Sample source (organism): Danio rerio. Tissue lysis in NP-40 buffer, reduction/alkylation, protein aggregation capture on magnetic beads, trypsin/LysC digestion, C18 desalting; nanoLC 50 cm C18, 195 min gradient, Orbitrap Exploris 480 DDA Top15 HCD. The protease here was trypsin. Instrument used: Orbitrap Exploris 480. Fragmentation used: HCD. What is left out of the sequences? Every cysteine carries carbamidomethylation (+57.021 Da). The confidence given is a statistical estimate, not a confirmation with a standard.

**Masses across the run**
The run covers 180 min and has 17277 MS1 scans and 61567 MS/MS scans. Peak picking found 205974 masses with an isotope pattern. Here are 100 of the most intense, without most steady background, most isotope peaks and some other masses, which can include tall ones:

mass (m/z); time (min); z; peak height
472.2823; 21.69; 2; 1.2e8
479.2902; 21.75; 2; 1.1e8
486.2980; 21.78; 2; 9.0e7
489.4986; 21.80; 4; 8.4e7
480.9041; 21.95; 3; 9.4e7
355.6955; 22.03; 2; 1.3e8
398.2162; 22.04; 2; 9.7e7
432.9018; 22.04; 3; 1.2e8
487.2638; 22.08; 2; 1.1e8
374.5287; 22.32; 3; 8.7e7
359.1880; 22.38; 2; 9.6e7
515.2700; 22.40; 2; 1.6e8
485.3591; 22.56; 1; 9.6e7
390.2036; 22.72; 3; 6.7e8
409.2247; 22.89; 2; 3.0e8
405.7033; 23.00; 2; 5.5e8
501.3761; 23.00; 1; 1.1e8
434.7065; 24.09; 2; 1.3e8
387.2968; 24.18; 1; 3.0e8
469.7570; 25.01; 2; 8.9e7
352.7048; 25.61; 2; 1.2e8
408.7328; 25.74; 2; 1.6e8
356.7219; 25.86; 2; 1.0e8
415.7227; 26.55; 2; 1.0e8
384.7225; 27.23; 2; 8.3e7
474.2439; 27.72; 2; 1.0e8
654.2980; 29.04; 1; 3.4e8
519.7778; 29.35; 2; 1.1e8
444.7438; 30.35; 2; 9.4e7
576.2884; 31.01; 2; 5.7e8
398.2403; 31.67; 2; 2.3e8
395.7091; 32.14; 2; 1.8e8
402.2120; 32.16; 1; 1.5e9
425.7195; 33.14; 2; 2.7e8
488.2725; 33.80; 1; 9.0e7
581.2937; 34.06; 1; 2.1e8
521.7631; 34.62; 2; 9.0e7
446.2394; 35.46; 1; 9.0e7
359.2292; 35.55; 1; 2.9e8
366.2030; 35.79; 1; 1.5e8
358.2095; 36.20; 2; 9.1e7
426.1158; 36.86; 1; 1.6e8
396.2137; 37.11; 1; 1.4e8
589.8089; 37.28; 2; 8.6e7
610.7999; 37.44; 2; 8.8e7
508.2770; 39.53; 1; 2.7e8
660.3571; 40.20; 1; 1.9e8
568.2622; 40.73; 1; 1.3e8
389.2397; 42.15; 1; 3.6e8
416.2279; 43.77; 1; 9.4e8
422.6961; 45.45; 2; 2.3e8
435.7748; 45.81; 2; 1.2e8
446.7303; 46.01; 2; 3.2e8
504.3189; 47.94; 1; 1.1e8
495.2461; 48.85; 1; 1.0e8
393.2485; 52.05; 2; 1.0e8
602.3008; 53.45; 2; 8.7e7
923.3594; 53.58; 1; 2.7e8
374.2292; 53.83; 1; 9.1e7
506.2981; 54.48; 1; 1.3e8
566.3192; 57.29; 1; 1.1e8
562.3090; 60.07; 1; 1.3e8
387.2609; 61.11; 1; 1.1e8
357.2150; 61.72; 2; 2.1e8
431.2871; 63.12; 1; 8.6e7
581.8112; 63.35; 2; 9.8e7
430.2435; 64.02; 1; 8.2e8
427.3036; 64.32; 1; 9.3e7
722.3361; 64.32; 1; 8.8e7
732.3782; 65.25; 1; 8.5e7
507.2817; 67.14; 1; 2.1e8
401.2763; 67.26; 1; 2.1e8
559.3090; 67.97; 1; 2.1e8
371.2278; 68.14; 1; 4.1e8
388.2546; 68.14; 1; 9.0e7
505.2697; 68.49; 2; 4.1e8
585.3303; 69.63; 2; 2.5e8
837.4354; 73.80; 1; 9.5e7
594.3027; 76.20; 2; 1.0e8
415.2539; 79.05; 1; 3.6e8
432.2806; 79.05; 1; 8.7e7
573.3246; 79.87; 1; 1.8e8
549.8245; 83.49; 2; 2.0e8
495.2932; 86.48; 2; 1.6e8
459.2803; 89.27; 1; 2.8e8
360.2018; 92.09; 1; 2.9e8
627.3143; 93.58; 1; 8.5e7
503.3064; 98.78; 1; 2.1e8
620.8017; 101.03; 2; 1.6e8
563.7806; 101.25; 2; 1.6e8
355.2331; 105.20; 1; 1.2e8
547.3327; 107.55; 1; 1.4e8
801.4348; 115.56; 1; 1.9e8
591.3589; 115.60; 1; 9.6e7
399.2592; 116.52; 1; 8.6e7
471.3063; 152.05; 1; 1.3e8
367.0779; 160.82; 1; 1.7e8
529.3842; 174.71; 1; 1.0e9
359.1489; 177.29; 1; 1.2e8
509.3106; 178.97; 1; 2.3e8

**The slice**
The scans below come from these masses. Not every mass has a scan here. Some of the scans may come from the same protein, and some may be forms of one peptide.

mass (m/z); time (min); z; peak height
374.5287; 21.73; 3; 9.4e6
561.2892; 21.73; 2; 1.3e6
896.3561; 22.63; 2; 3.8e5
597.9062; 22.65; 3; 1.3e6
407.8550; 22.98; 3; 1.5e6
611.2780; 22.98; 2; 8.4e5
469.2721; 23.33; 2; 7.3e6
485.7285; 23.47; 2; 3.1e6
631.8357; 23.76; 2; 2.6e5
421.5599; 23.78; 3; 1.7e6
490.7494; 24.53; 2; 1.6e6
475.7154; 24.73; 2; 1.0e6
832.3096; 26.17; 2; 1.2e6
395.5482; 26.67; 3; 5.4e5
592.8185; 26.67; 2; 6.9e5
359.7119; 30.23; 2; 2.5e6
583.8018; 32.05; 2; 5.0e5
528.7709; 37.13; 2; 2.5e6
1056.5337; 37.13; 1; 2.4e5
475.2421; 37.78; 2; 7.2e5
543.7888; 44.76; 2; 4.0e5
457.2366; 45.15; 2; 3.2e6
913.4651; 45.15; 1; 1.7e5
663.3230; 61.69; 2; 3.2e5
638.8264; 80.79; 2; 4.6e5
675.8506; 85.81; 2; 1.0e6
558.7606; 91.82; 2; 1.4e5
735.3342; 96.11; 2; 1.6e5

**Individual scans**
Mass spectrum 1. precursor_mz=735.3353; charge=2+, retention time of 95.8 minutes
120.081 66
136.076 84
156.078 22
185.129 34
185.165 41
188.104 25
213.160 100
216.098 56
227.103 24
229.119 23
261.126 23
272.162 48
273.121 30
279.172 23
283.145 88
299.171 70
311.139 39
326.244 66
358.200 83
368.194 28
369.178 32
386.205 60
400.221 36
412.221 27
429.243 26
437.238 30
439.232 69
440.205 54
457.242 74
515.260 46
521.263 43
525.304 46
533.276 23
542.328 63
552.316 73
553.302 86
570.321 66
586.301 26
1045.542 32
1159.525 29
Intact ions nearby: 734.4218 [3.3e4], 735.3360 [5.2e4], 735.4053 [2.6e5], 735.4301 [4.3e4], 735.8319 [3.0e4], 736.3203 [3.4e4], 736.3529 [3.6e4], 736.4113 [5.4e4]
Possible sequences:
#1 YFEVTDEAPYVH (75%)
Interpreted peaks: 120.081 F immonium; 136.076 Y immonium; 156.078 y1; 283.145 a2; 311.139 b2; 515.260 y4; 586.301 y5; 1159.525 y10

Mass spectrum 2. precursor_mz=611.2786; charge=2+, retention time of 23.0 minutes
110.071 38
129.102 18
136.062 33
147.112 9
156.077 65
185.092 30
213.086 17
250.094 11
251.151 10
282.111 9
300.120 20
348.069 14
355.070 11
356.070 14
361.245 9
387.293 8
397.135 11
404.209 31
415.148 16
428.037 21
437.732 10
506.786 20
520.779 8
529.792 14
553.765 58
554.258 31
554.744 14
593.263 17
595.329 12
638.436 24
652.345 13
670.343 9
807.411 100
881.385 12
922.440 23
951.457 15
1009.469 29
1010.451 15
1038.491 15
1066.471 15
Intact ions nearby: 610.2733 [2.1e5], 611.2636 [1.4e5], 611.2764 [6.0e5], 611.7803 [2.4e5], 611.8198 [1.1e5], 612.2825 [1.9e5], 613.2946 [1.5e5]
Possible sequences:
#1 DPSDPDRPSVH (99%)
Interpreted peaks: 110.071 H immonium; 156.077 y1; 185.092 a2; 213.086 b2; 282.111 b3-H2O; 300.120 b3; 397.135 b4-H2O; 404.209 y7++; 415.148 b4; 553.765 y10++; 595.329 y5; 652.345 PDRPSV internal; 807.411 y7; 922.440 y8; 1009.469 y9; 1038.491 a10; 1066.471 b10

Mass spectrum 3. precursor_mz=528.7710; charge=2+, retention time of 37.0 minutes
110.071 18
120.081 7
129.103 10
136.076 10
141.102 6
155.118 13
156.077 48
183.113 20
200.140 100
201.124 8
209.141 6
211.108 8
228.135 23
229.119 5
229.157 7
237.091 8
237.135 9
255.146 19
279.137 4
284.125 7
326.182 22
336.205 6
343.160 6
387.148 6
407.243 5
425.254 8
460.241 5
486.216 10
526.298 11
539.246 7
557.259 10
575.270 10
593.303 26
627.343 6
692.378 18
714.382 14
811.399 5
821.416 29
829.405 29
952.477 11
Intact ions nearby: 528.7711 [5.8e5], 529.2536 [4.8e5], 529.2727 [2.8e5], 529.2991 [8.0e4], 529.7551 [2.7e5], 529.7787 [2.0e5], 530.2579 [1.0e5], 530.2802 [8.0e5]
Possible sequences:
#1 NLDSTTVAVH (99%)
Interpreted peaks: 110.071 H immonium; 156.077 y1; 183.113 TV-H2O internal; 200.140 a2; 201.124 TV internal; 211.108 b2-NH3; 228.135 b2; 229.119 LD internal; 237.135 y2-H2O; 255.146 y2; 326.182 y3; 343.160 b3; 407.243 y4-H2O; 425.254 y4; 526.298 y5; 627.343 y6; 714.382 y7; 811.399 y8-H2O; 829.405 y8

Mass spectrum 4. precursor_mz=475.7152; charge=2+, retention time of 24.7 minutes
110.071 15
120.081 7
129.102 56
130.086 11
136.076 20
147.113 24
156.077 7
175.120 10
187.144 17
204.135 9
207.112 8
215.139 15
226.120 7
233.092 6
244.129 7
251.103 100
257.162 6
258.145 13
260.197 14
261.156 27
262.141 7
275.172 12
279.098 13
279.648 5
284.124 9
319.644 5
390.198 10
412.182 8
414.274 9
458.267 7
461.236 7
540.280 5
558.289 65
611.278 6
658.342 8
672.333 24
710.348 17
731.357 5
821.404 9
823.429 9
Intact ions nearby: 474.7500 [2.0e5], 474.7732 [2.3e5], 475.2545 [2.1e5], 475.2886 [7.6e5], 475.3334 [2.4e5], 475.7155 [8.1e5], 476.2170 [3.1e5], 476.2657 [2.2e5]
Possible sequences:
#1 DYNPADQK (99%)
Interpreted peaks: 129.102 y1-H2O; 130.086 y1-NH3; 136.076 Y immonium; 147.113 y1; 251.103 a2; 257.162 y2-H2O; 258.145 y2-NH3; 275.172 y2; 279.098 b2; 279.648 y5++; 284.124 PAD internal; 390.198 y3; 412.182 PADQ internal; 461.236 y4; 540.280 y5-H2O; 558.289 y5; 672.333 y6

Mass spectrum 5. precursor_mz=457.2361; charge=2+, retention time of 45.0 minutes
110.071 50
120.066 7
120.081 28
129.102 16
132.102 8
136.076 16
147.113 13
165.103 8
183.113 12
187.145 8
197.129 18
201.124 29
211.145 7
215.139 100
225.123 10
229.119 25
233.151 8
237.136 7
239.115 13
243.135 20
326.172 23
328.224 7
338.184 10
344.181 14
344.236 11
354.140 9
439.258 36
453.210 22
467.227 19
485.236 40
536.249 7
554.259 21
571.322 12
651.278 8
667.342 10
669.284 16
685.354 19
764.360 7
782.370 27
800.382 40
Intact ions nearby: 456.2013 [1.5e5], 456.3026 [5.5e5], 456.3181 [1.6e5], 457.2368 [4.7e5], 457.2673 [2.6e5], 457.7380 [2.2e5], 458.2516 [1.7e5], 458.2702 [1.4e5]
Possible sequences:
#1 IDTVHTDL (98%)
Interpreted peaks: 110.071 H immonium; 132.102 y1; 201.124 a2; 229.119 b2; 338.184 TVH internal; 354.140 HTD internal; 453.210 DTVH internal; 467.227 y4-H2O; 485.236 y4; 667.342 b6; 685.354 y6; 764.360 b7-H2O; 782.370 b7; 800.382 y7

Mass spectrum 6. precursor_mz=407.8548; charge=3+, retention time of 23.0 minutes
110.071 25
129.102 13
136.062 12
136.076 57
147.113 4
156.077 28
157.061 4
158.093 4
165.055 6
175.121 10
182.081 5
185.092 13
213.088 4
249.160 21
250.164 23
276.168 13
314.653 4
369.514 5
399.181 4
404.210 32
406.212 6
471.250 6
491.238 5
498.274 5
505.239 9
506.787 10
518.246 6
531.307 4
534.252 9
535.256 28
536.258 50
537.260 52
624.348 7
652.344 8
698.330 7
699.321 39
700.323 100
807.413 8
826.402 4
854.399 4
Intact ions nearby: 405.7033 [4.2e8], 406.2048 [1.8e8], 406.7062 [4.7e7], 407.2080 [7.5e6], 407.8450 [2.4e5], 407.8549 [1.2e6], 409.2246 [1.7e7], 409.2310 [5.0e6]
Possible sequences:
#1 DPSDPDRPSVH (35%)
Interpreted peaks: 110.071 H immonium; 156.077 y1; 185.092 a2; 213.088 b2; 369.514 y10+++; 404.210 y7++; 505.239 y9++; 807.413 y7

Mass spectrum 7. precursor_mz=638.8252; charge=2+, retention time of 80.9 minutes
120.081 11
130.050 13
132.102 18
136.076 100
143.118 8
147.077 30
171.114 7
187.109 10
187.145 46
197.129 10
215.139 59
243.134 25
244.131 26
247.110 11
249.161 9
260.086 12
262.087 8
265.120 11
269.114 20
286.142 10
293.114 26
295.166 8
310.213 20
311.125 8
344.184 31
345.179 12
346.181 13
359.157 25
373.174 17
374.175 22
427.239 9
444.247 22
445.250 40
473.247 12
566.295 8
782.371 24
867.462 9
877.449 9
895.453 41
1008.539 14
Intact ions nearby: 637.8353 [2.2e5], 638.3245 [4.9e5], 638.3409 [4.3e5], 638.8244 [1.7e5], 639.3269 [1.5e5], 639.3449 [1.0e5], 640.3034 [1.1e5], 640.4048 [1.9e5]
Possible sequences:
#1 IDTVHTDLIYS (65%)
Interpreted peaks: 136.076 Y immonium; 269.114 y2; 566.295 b5; 782.371 b7; 867.462 a8; 877.449 b8-H2O; 895.453 b8; 1008.539 b9

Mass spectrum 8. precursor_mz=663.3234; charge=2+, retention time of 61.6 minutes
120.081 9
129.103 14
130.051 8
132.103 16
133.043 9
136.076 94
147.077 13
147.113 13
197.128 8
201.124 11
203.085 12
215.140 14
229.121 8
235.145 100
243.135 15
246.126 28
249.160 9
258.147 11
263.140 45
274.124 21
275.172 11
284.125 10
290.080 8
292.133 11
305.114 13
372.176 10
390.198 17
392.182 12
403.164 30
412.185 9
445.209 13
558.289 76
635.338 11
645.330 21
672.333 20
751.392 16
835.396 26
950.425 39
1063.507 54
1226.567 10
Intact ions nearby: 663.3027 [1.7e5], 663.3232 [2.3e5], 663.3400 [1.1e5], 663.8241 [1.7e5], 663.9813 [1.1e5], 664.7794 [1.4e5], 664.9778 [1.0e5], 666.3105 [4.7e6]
Relative to scan 4, this peptide measures about 375.22 Da heavier. The peaks in common include scan 4's y1, y2, y3, y5 and y6.
Possible sequences:
#1 VYLDYNPADQK (99%)
Interpreted peaks: 129.103 y1-H2O; 136.076 Y immonium; 147.113 y1; 201.124 LD-CO internal; 229.121 LD internal; 235.145 a2; 258.147 y2-NH3; 263.140 b2; 275.172 y2; 284.125 PAD internal; 390.198 y3; 392.182 YLD internal; 412.185 PADQ internal; 558.289 y5; 672.333 y6; 835.396 y7; 950.425 y8; 1063.507 y9; 1226.567 y10

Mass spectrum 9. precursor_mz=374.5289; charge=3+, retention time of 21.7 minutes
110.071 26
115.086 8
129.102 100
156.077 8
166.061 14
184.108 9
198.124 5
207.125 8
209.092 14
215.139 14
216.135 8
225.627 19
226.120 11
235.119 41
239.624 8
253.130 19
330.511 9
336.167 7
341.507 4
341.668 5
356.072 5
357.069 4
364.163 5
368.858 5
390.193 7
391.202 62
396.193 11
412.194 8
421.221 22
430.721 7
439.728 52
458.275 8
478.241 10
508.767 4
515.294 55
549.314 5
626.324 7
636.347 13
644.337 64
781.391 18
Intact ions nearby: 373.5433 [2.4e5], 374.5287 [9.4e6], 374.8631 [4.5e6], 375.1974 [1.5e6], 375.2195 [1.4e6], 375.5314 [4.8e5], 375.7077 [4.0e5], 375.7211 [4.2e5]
Possible sequences:
#1 DKPHEGSRPV (99%)
Interpreted peaks: 110.071 H immonium; 207.125 PH-CO internal; 215.139 y2; 216.135 a2; 226.120 b2-H2O; 235.119 PH internal; 239.624 b4++; 364.163 PHE internal; 391.202 y7++; 430.721 y8-H2O++; 439.728 y8++; 458.275 y4; 478.241 b4; 515.294 y5; 626.324 y6-H2O; 644.337 y6; 781.391 y7

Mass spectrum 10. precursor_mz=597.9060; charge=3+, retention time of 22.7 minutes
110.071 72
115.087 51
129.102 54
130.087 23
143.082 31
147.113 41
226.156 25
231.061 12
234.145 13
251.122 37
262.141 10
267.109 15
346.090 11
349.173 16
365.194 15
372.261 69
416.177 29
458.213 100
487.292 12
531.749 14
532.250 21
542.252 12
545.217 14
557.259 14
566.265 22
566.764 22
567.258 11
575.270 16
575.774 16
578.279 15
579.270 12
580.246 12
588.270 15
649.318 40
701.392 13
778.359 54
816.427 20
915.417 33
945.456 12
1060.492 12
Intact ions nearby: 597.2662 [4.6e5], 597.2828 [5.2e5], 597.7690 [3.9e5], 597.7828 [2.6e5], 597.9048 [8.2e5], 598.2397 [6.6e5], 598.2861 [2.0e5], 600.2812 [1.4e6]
Possible sequences:
#1 AAEDDDDDEDDVDPKK (90%)
Interpreted peaks: 115.087 a2; 129.102 y1-H2O; 130.087 y1-NH3; 143.082 b2; 147.113 y1; 346.090 DDD internal; 372.261 y3; 487.292 y4; 701.392 y6; 945.456 y8; 1060.492 y9
Further peaks fit a co-eluting peptide: MFHEATQSDK [z=2] - 262.141 y2; 349.173 y3; 416.177 b3; 545.217 b4; 578.279 y5; 649.318 y6; 778.359 y7; 915.417 y8

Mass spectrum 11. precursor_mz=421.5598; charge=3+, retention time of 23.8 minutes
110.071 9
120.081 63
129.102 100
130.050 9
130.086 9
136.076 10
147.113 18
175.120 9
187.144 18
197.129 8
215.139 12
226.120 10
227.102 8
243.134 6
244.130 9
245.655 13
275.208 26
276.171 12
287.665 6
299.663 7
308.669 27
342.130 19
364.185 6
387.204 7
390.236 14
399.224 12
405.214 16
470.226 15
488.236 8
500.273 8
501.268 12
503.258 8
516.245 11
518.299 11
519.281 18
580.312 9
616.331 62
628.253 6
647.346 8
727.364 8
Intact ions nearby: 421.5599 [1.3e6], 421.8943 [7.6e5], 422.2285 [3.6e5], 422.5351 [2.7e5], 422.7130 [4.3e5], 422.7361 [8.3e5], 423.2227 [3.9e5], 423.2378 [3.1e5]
Possible sequences:
#1 FKELEPEDKK (99%)
Interpreted peaks: 120.081 F immonium; 129.102 y1-H2O; 130.086 y1-NH3; 147.113 y1; 215.139 EL-CO internal; 227.102 EP internal; 243.134 EL internal; 244.130 DK internal; 275.208 y2; 276.171 b2; 299.663 y5-H2O++; 308.669 y5++; 342.130 PED internal; 364.185 b6-NH3++; 387.204 b3-H2O; 390.236 y3; 405.214 b3; 470.226 PEDK internal; 500.273 KELE internal; 501.268 b4-NH3; 518.299 b4; 519.281 y4; 616.331 y5; 647.346 b5; 727.364 b6-NH3

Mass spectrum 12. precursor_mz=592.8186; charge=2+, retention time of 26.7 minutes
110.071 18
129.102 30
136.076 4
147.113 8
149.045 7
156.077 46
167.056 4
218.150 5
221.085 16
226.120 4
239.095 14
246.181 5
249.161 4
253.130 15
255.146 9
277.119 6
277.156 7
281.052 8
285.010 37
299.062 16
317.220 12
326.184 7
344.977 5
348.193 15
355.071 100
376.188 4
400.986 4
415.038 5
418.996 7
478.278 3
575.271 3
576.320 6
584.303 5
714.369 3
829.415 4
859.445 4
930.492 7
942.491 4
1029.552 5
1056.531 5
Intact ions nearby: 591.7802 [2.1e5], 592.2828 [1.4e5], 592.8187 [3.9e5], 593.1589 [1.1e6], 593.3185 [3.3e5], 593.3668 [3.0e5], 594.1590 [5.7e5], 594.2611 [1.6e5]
Against scan 3, this peptide measures about 128.10 Da heavier. Shared peaks include that scan's y1, y2, y3, y7 and y8.
Possible sequences:
#1 KNLDSTTVAVH (99%)
Interpreted peaks: 110.071 H immonium; 156.077 y1; 226.120 b2-NH3; 255.146 y2; 326.184 y3; 584.303 prec-NH3++; 714.369 y7; 829.415 y8; 859.445 b8; 930.492 b9; 942.491 y9; 1029.552 b10; 1056.531 y10

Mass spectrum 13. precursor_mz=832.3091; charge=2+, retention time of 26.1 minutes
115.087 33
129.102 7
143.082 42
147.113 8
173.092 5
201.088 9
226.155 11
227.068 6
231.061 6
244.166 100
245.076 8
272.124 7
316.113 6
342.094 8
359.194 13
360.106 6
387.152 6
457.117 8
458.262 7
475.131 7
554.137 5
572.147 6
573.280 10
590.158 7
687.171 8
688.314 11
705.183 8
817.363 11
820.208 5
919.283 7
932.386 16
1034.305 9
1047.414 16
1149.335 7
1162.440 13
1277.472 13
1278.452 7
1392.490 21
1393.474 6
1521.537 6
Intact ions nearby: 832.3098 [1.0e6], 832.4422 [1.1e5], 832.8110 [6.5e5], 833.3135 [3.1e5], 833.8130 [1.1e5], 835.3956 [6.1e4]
Relative to scan 10, the neutral mass is about 128.09 Da lighter. Recurring here: that scan's b2 and y1. Shifted by that mass: that scan's y3 to 244.166 (y2 here), y4 to 359.194 (y3 here), y8 to 817.363 (y7 here), y9 to 932.386 (y8 here).
Possible sequences:
#1 AAEDDDDDEDDVDPK (99%)
Interpreted peaks: 115.087 a2; 129.102 y1-H2O; 143.082 b2; 147.113 y1; 173.092 AE-CO internal; 201.088 AE internal; 226.155 y2-H2O; 227.068 ED-H2O internal; 231.061 DD internal; 244.166 y2; 245.076 ED internal; 272.124 b3; 316.113 AED internal; 342.094 EDD-H2O internal; 359.194 y3; 360.106 EDD internal; 387.152 b4; 458.262 y4; 475.131 EDDD internal; 688.314 y6; 817.363 y7; 932.386 y8; 1047.414 y9; 1162.440 y10; 1277.472 y11; 1392.490 y12; 1521.537 y13

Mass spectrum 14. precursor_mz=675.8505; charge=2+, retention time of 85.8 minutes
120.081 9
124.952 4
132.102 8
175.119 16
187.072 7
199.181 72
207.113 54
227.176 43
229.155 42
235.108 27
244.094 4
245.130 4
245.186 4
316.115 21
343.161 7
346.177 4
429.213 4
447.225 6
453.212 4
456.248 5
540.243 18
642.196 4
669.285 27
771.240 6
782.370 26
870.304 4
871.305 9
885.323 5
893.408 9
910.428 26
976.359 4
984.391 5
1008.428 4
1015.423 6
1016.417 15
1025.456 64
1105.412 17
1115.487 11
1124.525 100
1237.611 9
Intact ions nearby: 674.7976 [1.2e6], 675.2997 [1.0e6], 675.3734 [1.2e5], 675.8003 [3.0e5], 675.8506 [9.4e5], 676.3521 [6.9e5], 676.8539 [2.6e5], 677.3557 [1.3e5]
Possible sequences:
#1 IIVDQLESYDR (99%)
Interpreted peaks: 175.119 y1; 199.181 a2; 227.176 b2; 244.094 DQ internal; 343.161 VDQ internal; 453.212 y3; 456.248 IVDQ internal; 540.243 y4; 669.285 y5; 782.370 y6; 893.408 y7-NH3; 910.428 y7; 1008.428 y8-NH3; 1025.456 y8; 1124.525 y9; 1237.611 y10

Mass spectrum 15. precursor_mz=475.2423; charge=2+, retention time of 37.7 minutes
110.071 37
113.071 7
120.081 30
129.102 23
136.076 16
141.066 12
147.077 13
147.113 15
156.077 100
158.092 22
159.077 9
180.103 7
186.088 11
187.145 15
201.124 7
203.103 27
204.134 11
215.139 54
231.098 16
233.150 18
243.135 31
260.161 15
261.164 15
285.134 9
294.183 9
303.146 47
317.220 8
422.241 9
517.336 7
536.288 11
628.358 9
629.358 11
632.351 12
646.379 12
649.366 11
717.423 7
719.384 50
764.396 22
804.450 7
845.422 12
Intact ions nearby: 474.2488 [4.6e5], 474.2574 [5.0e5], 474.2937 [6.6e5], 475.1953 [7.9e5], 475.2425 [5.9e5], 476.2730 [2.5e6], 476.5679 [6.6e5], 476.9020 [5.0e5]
Possible sequences:
#1 NADLNGAFK (99%)
Interpreted peaks: 120.081 F immonium; 129.102 y1-H2O; 147.113 y1; 158.092 a2; 186.088 b2; 294.183 y2; 422.241 y4; 536.288 y5; 632.351 y6-NH3; 649.366 y6; 764.396 y7

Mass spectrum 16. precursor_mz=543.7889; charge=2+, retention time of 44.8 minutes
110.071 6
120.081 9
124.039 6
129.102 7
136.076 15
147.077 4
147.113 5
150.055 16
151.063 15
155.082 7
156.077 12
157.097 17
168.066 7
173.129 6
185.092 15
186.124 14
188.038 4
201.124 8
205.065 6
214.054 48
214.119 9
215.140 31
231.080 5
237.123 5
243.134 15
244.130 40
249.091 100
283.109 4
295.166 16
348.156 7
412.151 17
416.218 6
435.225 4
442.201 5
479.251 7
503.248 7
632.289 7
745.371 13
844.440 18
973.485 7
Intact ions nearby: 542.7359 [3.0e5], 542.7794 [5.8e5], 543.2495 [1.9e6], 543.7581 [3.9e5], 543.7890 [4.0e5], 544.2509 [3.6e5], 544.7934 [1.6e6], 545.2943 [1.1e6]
Possible sequences:
#1 LEVLESGPDK (99%)
Interpreted peaks: 129.102 y1-H2O; 147.113 y1; 215.140 a2; 243.134 b2; 244.130 y2-H2O; 416.218 y4; 503.248 y5; 632.289 y6; 745.371 y7; 844.440 y8; 973.485 y9

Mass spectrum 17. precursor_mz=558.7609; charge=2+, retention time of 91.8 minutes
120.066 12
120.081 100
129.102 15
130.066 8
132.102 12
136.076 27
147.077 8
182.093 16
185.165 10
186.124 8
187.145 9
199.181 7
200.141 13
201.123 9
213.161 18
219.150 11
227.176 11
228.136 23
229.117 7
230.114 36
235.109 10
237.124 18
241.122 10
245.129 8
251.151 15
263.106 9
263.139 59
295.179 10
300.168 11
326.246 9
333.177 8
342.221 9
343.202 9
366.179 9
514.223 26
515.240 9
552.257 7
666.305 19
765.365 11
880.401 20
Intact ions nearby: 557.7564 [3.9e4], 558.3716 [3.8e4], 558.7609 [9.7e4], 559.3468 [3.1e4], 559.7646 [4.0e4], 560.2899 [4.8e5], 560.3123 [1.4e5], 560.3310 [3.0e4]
Possible sequences:
#1 LHDWNVDFA (99%)
Interpreted peaks: 120.081 F immonium; 237.124 y2; 251.151 b2; 366.179 b3; 552.257 b4; 666.305 b5; 765.365 b6; 880.401 b7

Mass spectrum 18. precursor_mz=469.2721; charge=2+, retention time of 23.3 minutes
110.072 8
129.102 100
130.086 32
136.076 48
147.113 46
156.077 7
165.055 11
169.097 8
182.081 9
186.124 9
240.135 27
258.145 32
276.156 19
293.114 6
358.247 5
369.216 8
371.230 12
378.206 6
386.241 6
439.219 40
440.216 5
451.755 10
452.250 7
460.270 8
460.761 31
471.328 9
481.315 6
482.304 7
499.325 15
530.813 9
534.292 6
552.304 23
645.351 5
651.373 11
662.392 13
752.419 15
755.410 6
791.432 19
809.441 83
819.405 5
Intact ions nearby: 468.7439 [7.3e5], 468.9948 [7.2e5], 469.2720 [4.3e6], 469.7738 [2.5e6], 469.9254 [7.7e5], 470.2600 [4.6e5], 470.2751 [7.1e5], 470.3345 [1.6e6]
Possible sequences:
#1 KGTVIYEK (99%)
Interpreted peaks: 129.102 y1-H2O; 130.086 y1-NH3; 136.076 Y immonium; 147.113 y1; 169.097 b2-NH3; 186.124 b2; 258.145 y2-H2O; 276.156 y2; 293.114 YE internal; 358.247 a4; 369.216 b4-NH3; 371.230 GTVI internal; 386.241 b4; 439.219 y3; 460.270 prec-H2O++; 460.761 prec-NH3++; 471.328 a5; 481.315 b5-H2O; 499.325 b5; 534.292 y4-H2O; 552.304 y4; 651.373 y5; 662.392 b6; 752.419 y6; 791.432 b7; 809.441 y7

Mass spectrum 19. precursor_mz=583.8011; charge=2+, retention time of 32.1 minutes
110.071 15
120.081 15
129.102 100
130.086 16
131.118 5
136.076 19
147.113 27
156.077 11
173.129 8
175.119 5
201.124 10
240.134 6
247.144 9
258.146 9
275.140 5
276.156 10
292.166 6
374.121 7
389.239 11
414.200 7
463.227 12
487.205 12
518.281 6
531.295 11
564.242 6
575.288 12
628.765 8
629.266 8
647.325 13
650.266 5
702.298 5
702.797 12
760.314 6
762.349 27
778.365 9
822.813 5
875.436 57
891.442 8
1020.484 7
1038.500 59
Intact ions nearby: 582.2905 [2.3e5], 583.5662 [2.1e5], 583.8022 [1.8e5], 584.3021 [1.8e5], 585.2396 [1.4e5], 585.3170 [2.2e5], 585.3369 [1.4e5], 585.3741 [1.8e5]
Possible sequences:
#1 KYIDEELEK (99%)
Interpreted peaks: 129.102 y1-H2O; 130.086 y1-NH3; 136.076 Y immonium; 147.113 y1; 258.146 y2-H2O; 275.140 b2-NH3; 276.156 y2; 292.166 b2; 374.121 DEE internal; 389.239 y3; 487.205 IDEE internal; 518.281 y4; 575.288 prec-NH3++; 647.325 y5; 762.349 y6; 778.365 b6; 875.436 y7; 891.442 b7; 1020.484 b8; 1038.500 y8

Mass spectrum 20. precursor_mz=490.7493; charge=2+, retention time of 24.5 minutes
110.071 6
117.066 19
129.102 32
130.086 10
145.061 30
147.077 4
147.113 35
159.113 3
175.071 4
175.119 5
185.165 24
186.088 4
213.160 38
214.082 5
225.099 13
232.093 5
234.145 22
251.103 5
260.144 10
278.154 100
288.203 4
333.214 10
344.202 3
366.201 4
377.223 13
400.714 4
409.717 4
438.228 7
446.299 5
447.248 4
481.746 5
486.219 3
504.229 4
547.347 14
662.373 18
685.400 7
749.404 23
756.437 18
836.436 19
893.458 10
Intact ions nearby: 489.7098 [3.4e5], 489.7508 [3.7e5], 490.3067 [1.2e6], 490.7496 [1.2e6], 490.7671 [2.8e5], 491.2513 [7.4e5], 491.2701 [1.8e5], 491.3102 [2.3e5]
Possible sequences:
#1 SGSSDTLVSK (99%)
Interpreted peaks: 117.066 a2; 129.102 y1-H2O; 130.086 y1-NH3; 145.061 b2; 147.077 SS-CO internal; 147.113 y1; 175.071 SS internal; 185.165 LV-CO internal; 213.160 LV internal; 214.082 b3-H2O; 232.093 b3; 234.145 y2; 333.214 y3; 366.201 y7-H2O++; 409.717 y8-H2O++; 438.228 y9-H2O++; 446.299 y4; 481.746 prec-H2O++; 547.347 y5; 662.373 y6; 749.404 y7; 836.436 y8; 893.458 y9

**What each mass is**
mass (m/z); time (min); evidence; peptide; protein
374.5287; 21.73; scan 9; DKPHEGSRPV; coro1a
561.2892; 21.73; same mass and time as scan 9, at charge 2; DKPHEGSRPV; coro1a
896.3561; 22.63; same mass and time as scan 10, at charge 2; AAEDDDDDEDDVDPKK; ptmaa
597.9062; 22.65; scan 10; AAEDDDDDEDDVDPKK; ptmaa
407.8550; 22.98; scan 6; DPSDPDRPSVH (only a guess); kynu, if the peptide is right
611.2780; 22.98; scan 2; DPSDPDRPSVH; kynu
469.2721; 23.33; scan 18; KGTVIYEK; coro1a
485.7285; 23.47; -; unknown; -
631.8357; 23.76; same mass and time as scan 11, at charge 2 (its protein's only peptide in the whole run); FKELEPEDKK; slc15a1b (rests on one peptide)
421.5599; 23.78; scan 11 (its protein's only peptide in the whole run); FKELEPEDKK; slc15a1b (rests on one peptide)
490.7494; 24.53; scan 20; SGSSDTLVSK; olfm4.2
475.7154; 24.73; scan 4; DYNPADQK; olfm4.2
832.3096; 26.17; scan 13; AAEDDDDDEDDVDPK; ptmaa
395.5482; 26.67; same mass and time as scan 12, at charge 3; KNLDSTTVAVH; csrp1b
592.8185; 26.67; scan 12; KNLDSTTVAVH; csrp1b
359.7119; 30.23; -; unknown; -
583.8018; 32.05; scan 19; KYIDEELEK; kynu
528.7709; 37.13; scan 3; NLDSTTVAVH; csrp1b
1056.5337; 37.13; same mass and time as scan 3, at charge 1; NLDSTTVAVH; csrp1b
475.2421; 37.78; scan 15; NADLNGAFK; olfm4.2
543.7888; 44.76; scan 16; LEVLESGPDK; olfm4.2
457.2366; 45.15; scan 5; IDTVHTDL; coro1a
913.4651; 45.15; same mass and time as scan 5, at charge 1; IDTVHTDL; coro1a
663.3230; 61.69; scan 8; VYLDYNPADQK; olfm4.2
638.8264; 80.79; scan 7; IDTVHTDLIYS (uncertain); coro1a, if the peptide is right
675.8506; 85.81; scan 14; IIVDQLESYDR; olfm4.2
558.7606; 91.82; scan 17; LHDWNVDFA; kynu
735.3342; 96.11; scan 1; YFEVTDEAPYVH (uncertain); coro1a, if the peptide is right

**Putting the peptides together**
- Scans 2, 17 and 19: 3 peptides of Kynureninase (kynu, A0A0R4IQY2). These scans cover residues 77-85, 254-262 and 371-381 of its 455 residues. Scan 6 may belong here too.
- Scans 3 and 12: 2 peptides of Cysteine and glycine-rich protein 1 (csrp1b, A1L2A2). These scans cover residues 41-51 of its 192 residues.
- Scans 4, 8, 14, 15, 16 and 20: 6 peptides of Olfactomedin-4 (olfm4.2, A0A8M9Q2M7). These scans cover residues 101-110, 156-166, 218-226, 247-256 and 437-447 of its 466 residues.
- Scans 5, 9 and 18: 3 peptides of Coronin-1A isoform X1 (coro1a, A0AC58I7P1). These scans cover residues 218-225 and 254-271 of its 503 residues. Scans 1 and 7 may belong here too.
- Scans 10 and 13: 2 peptides of Prothymosin alpha-A (ptmaa, Q6NV32). These scans cover residues 85-100 of its 105 residues.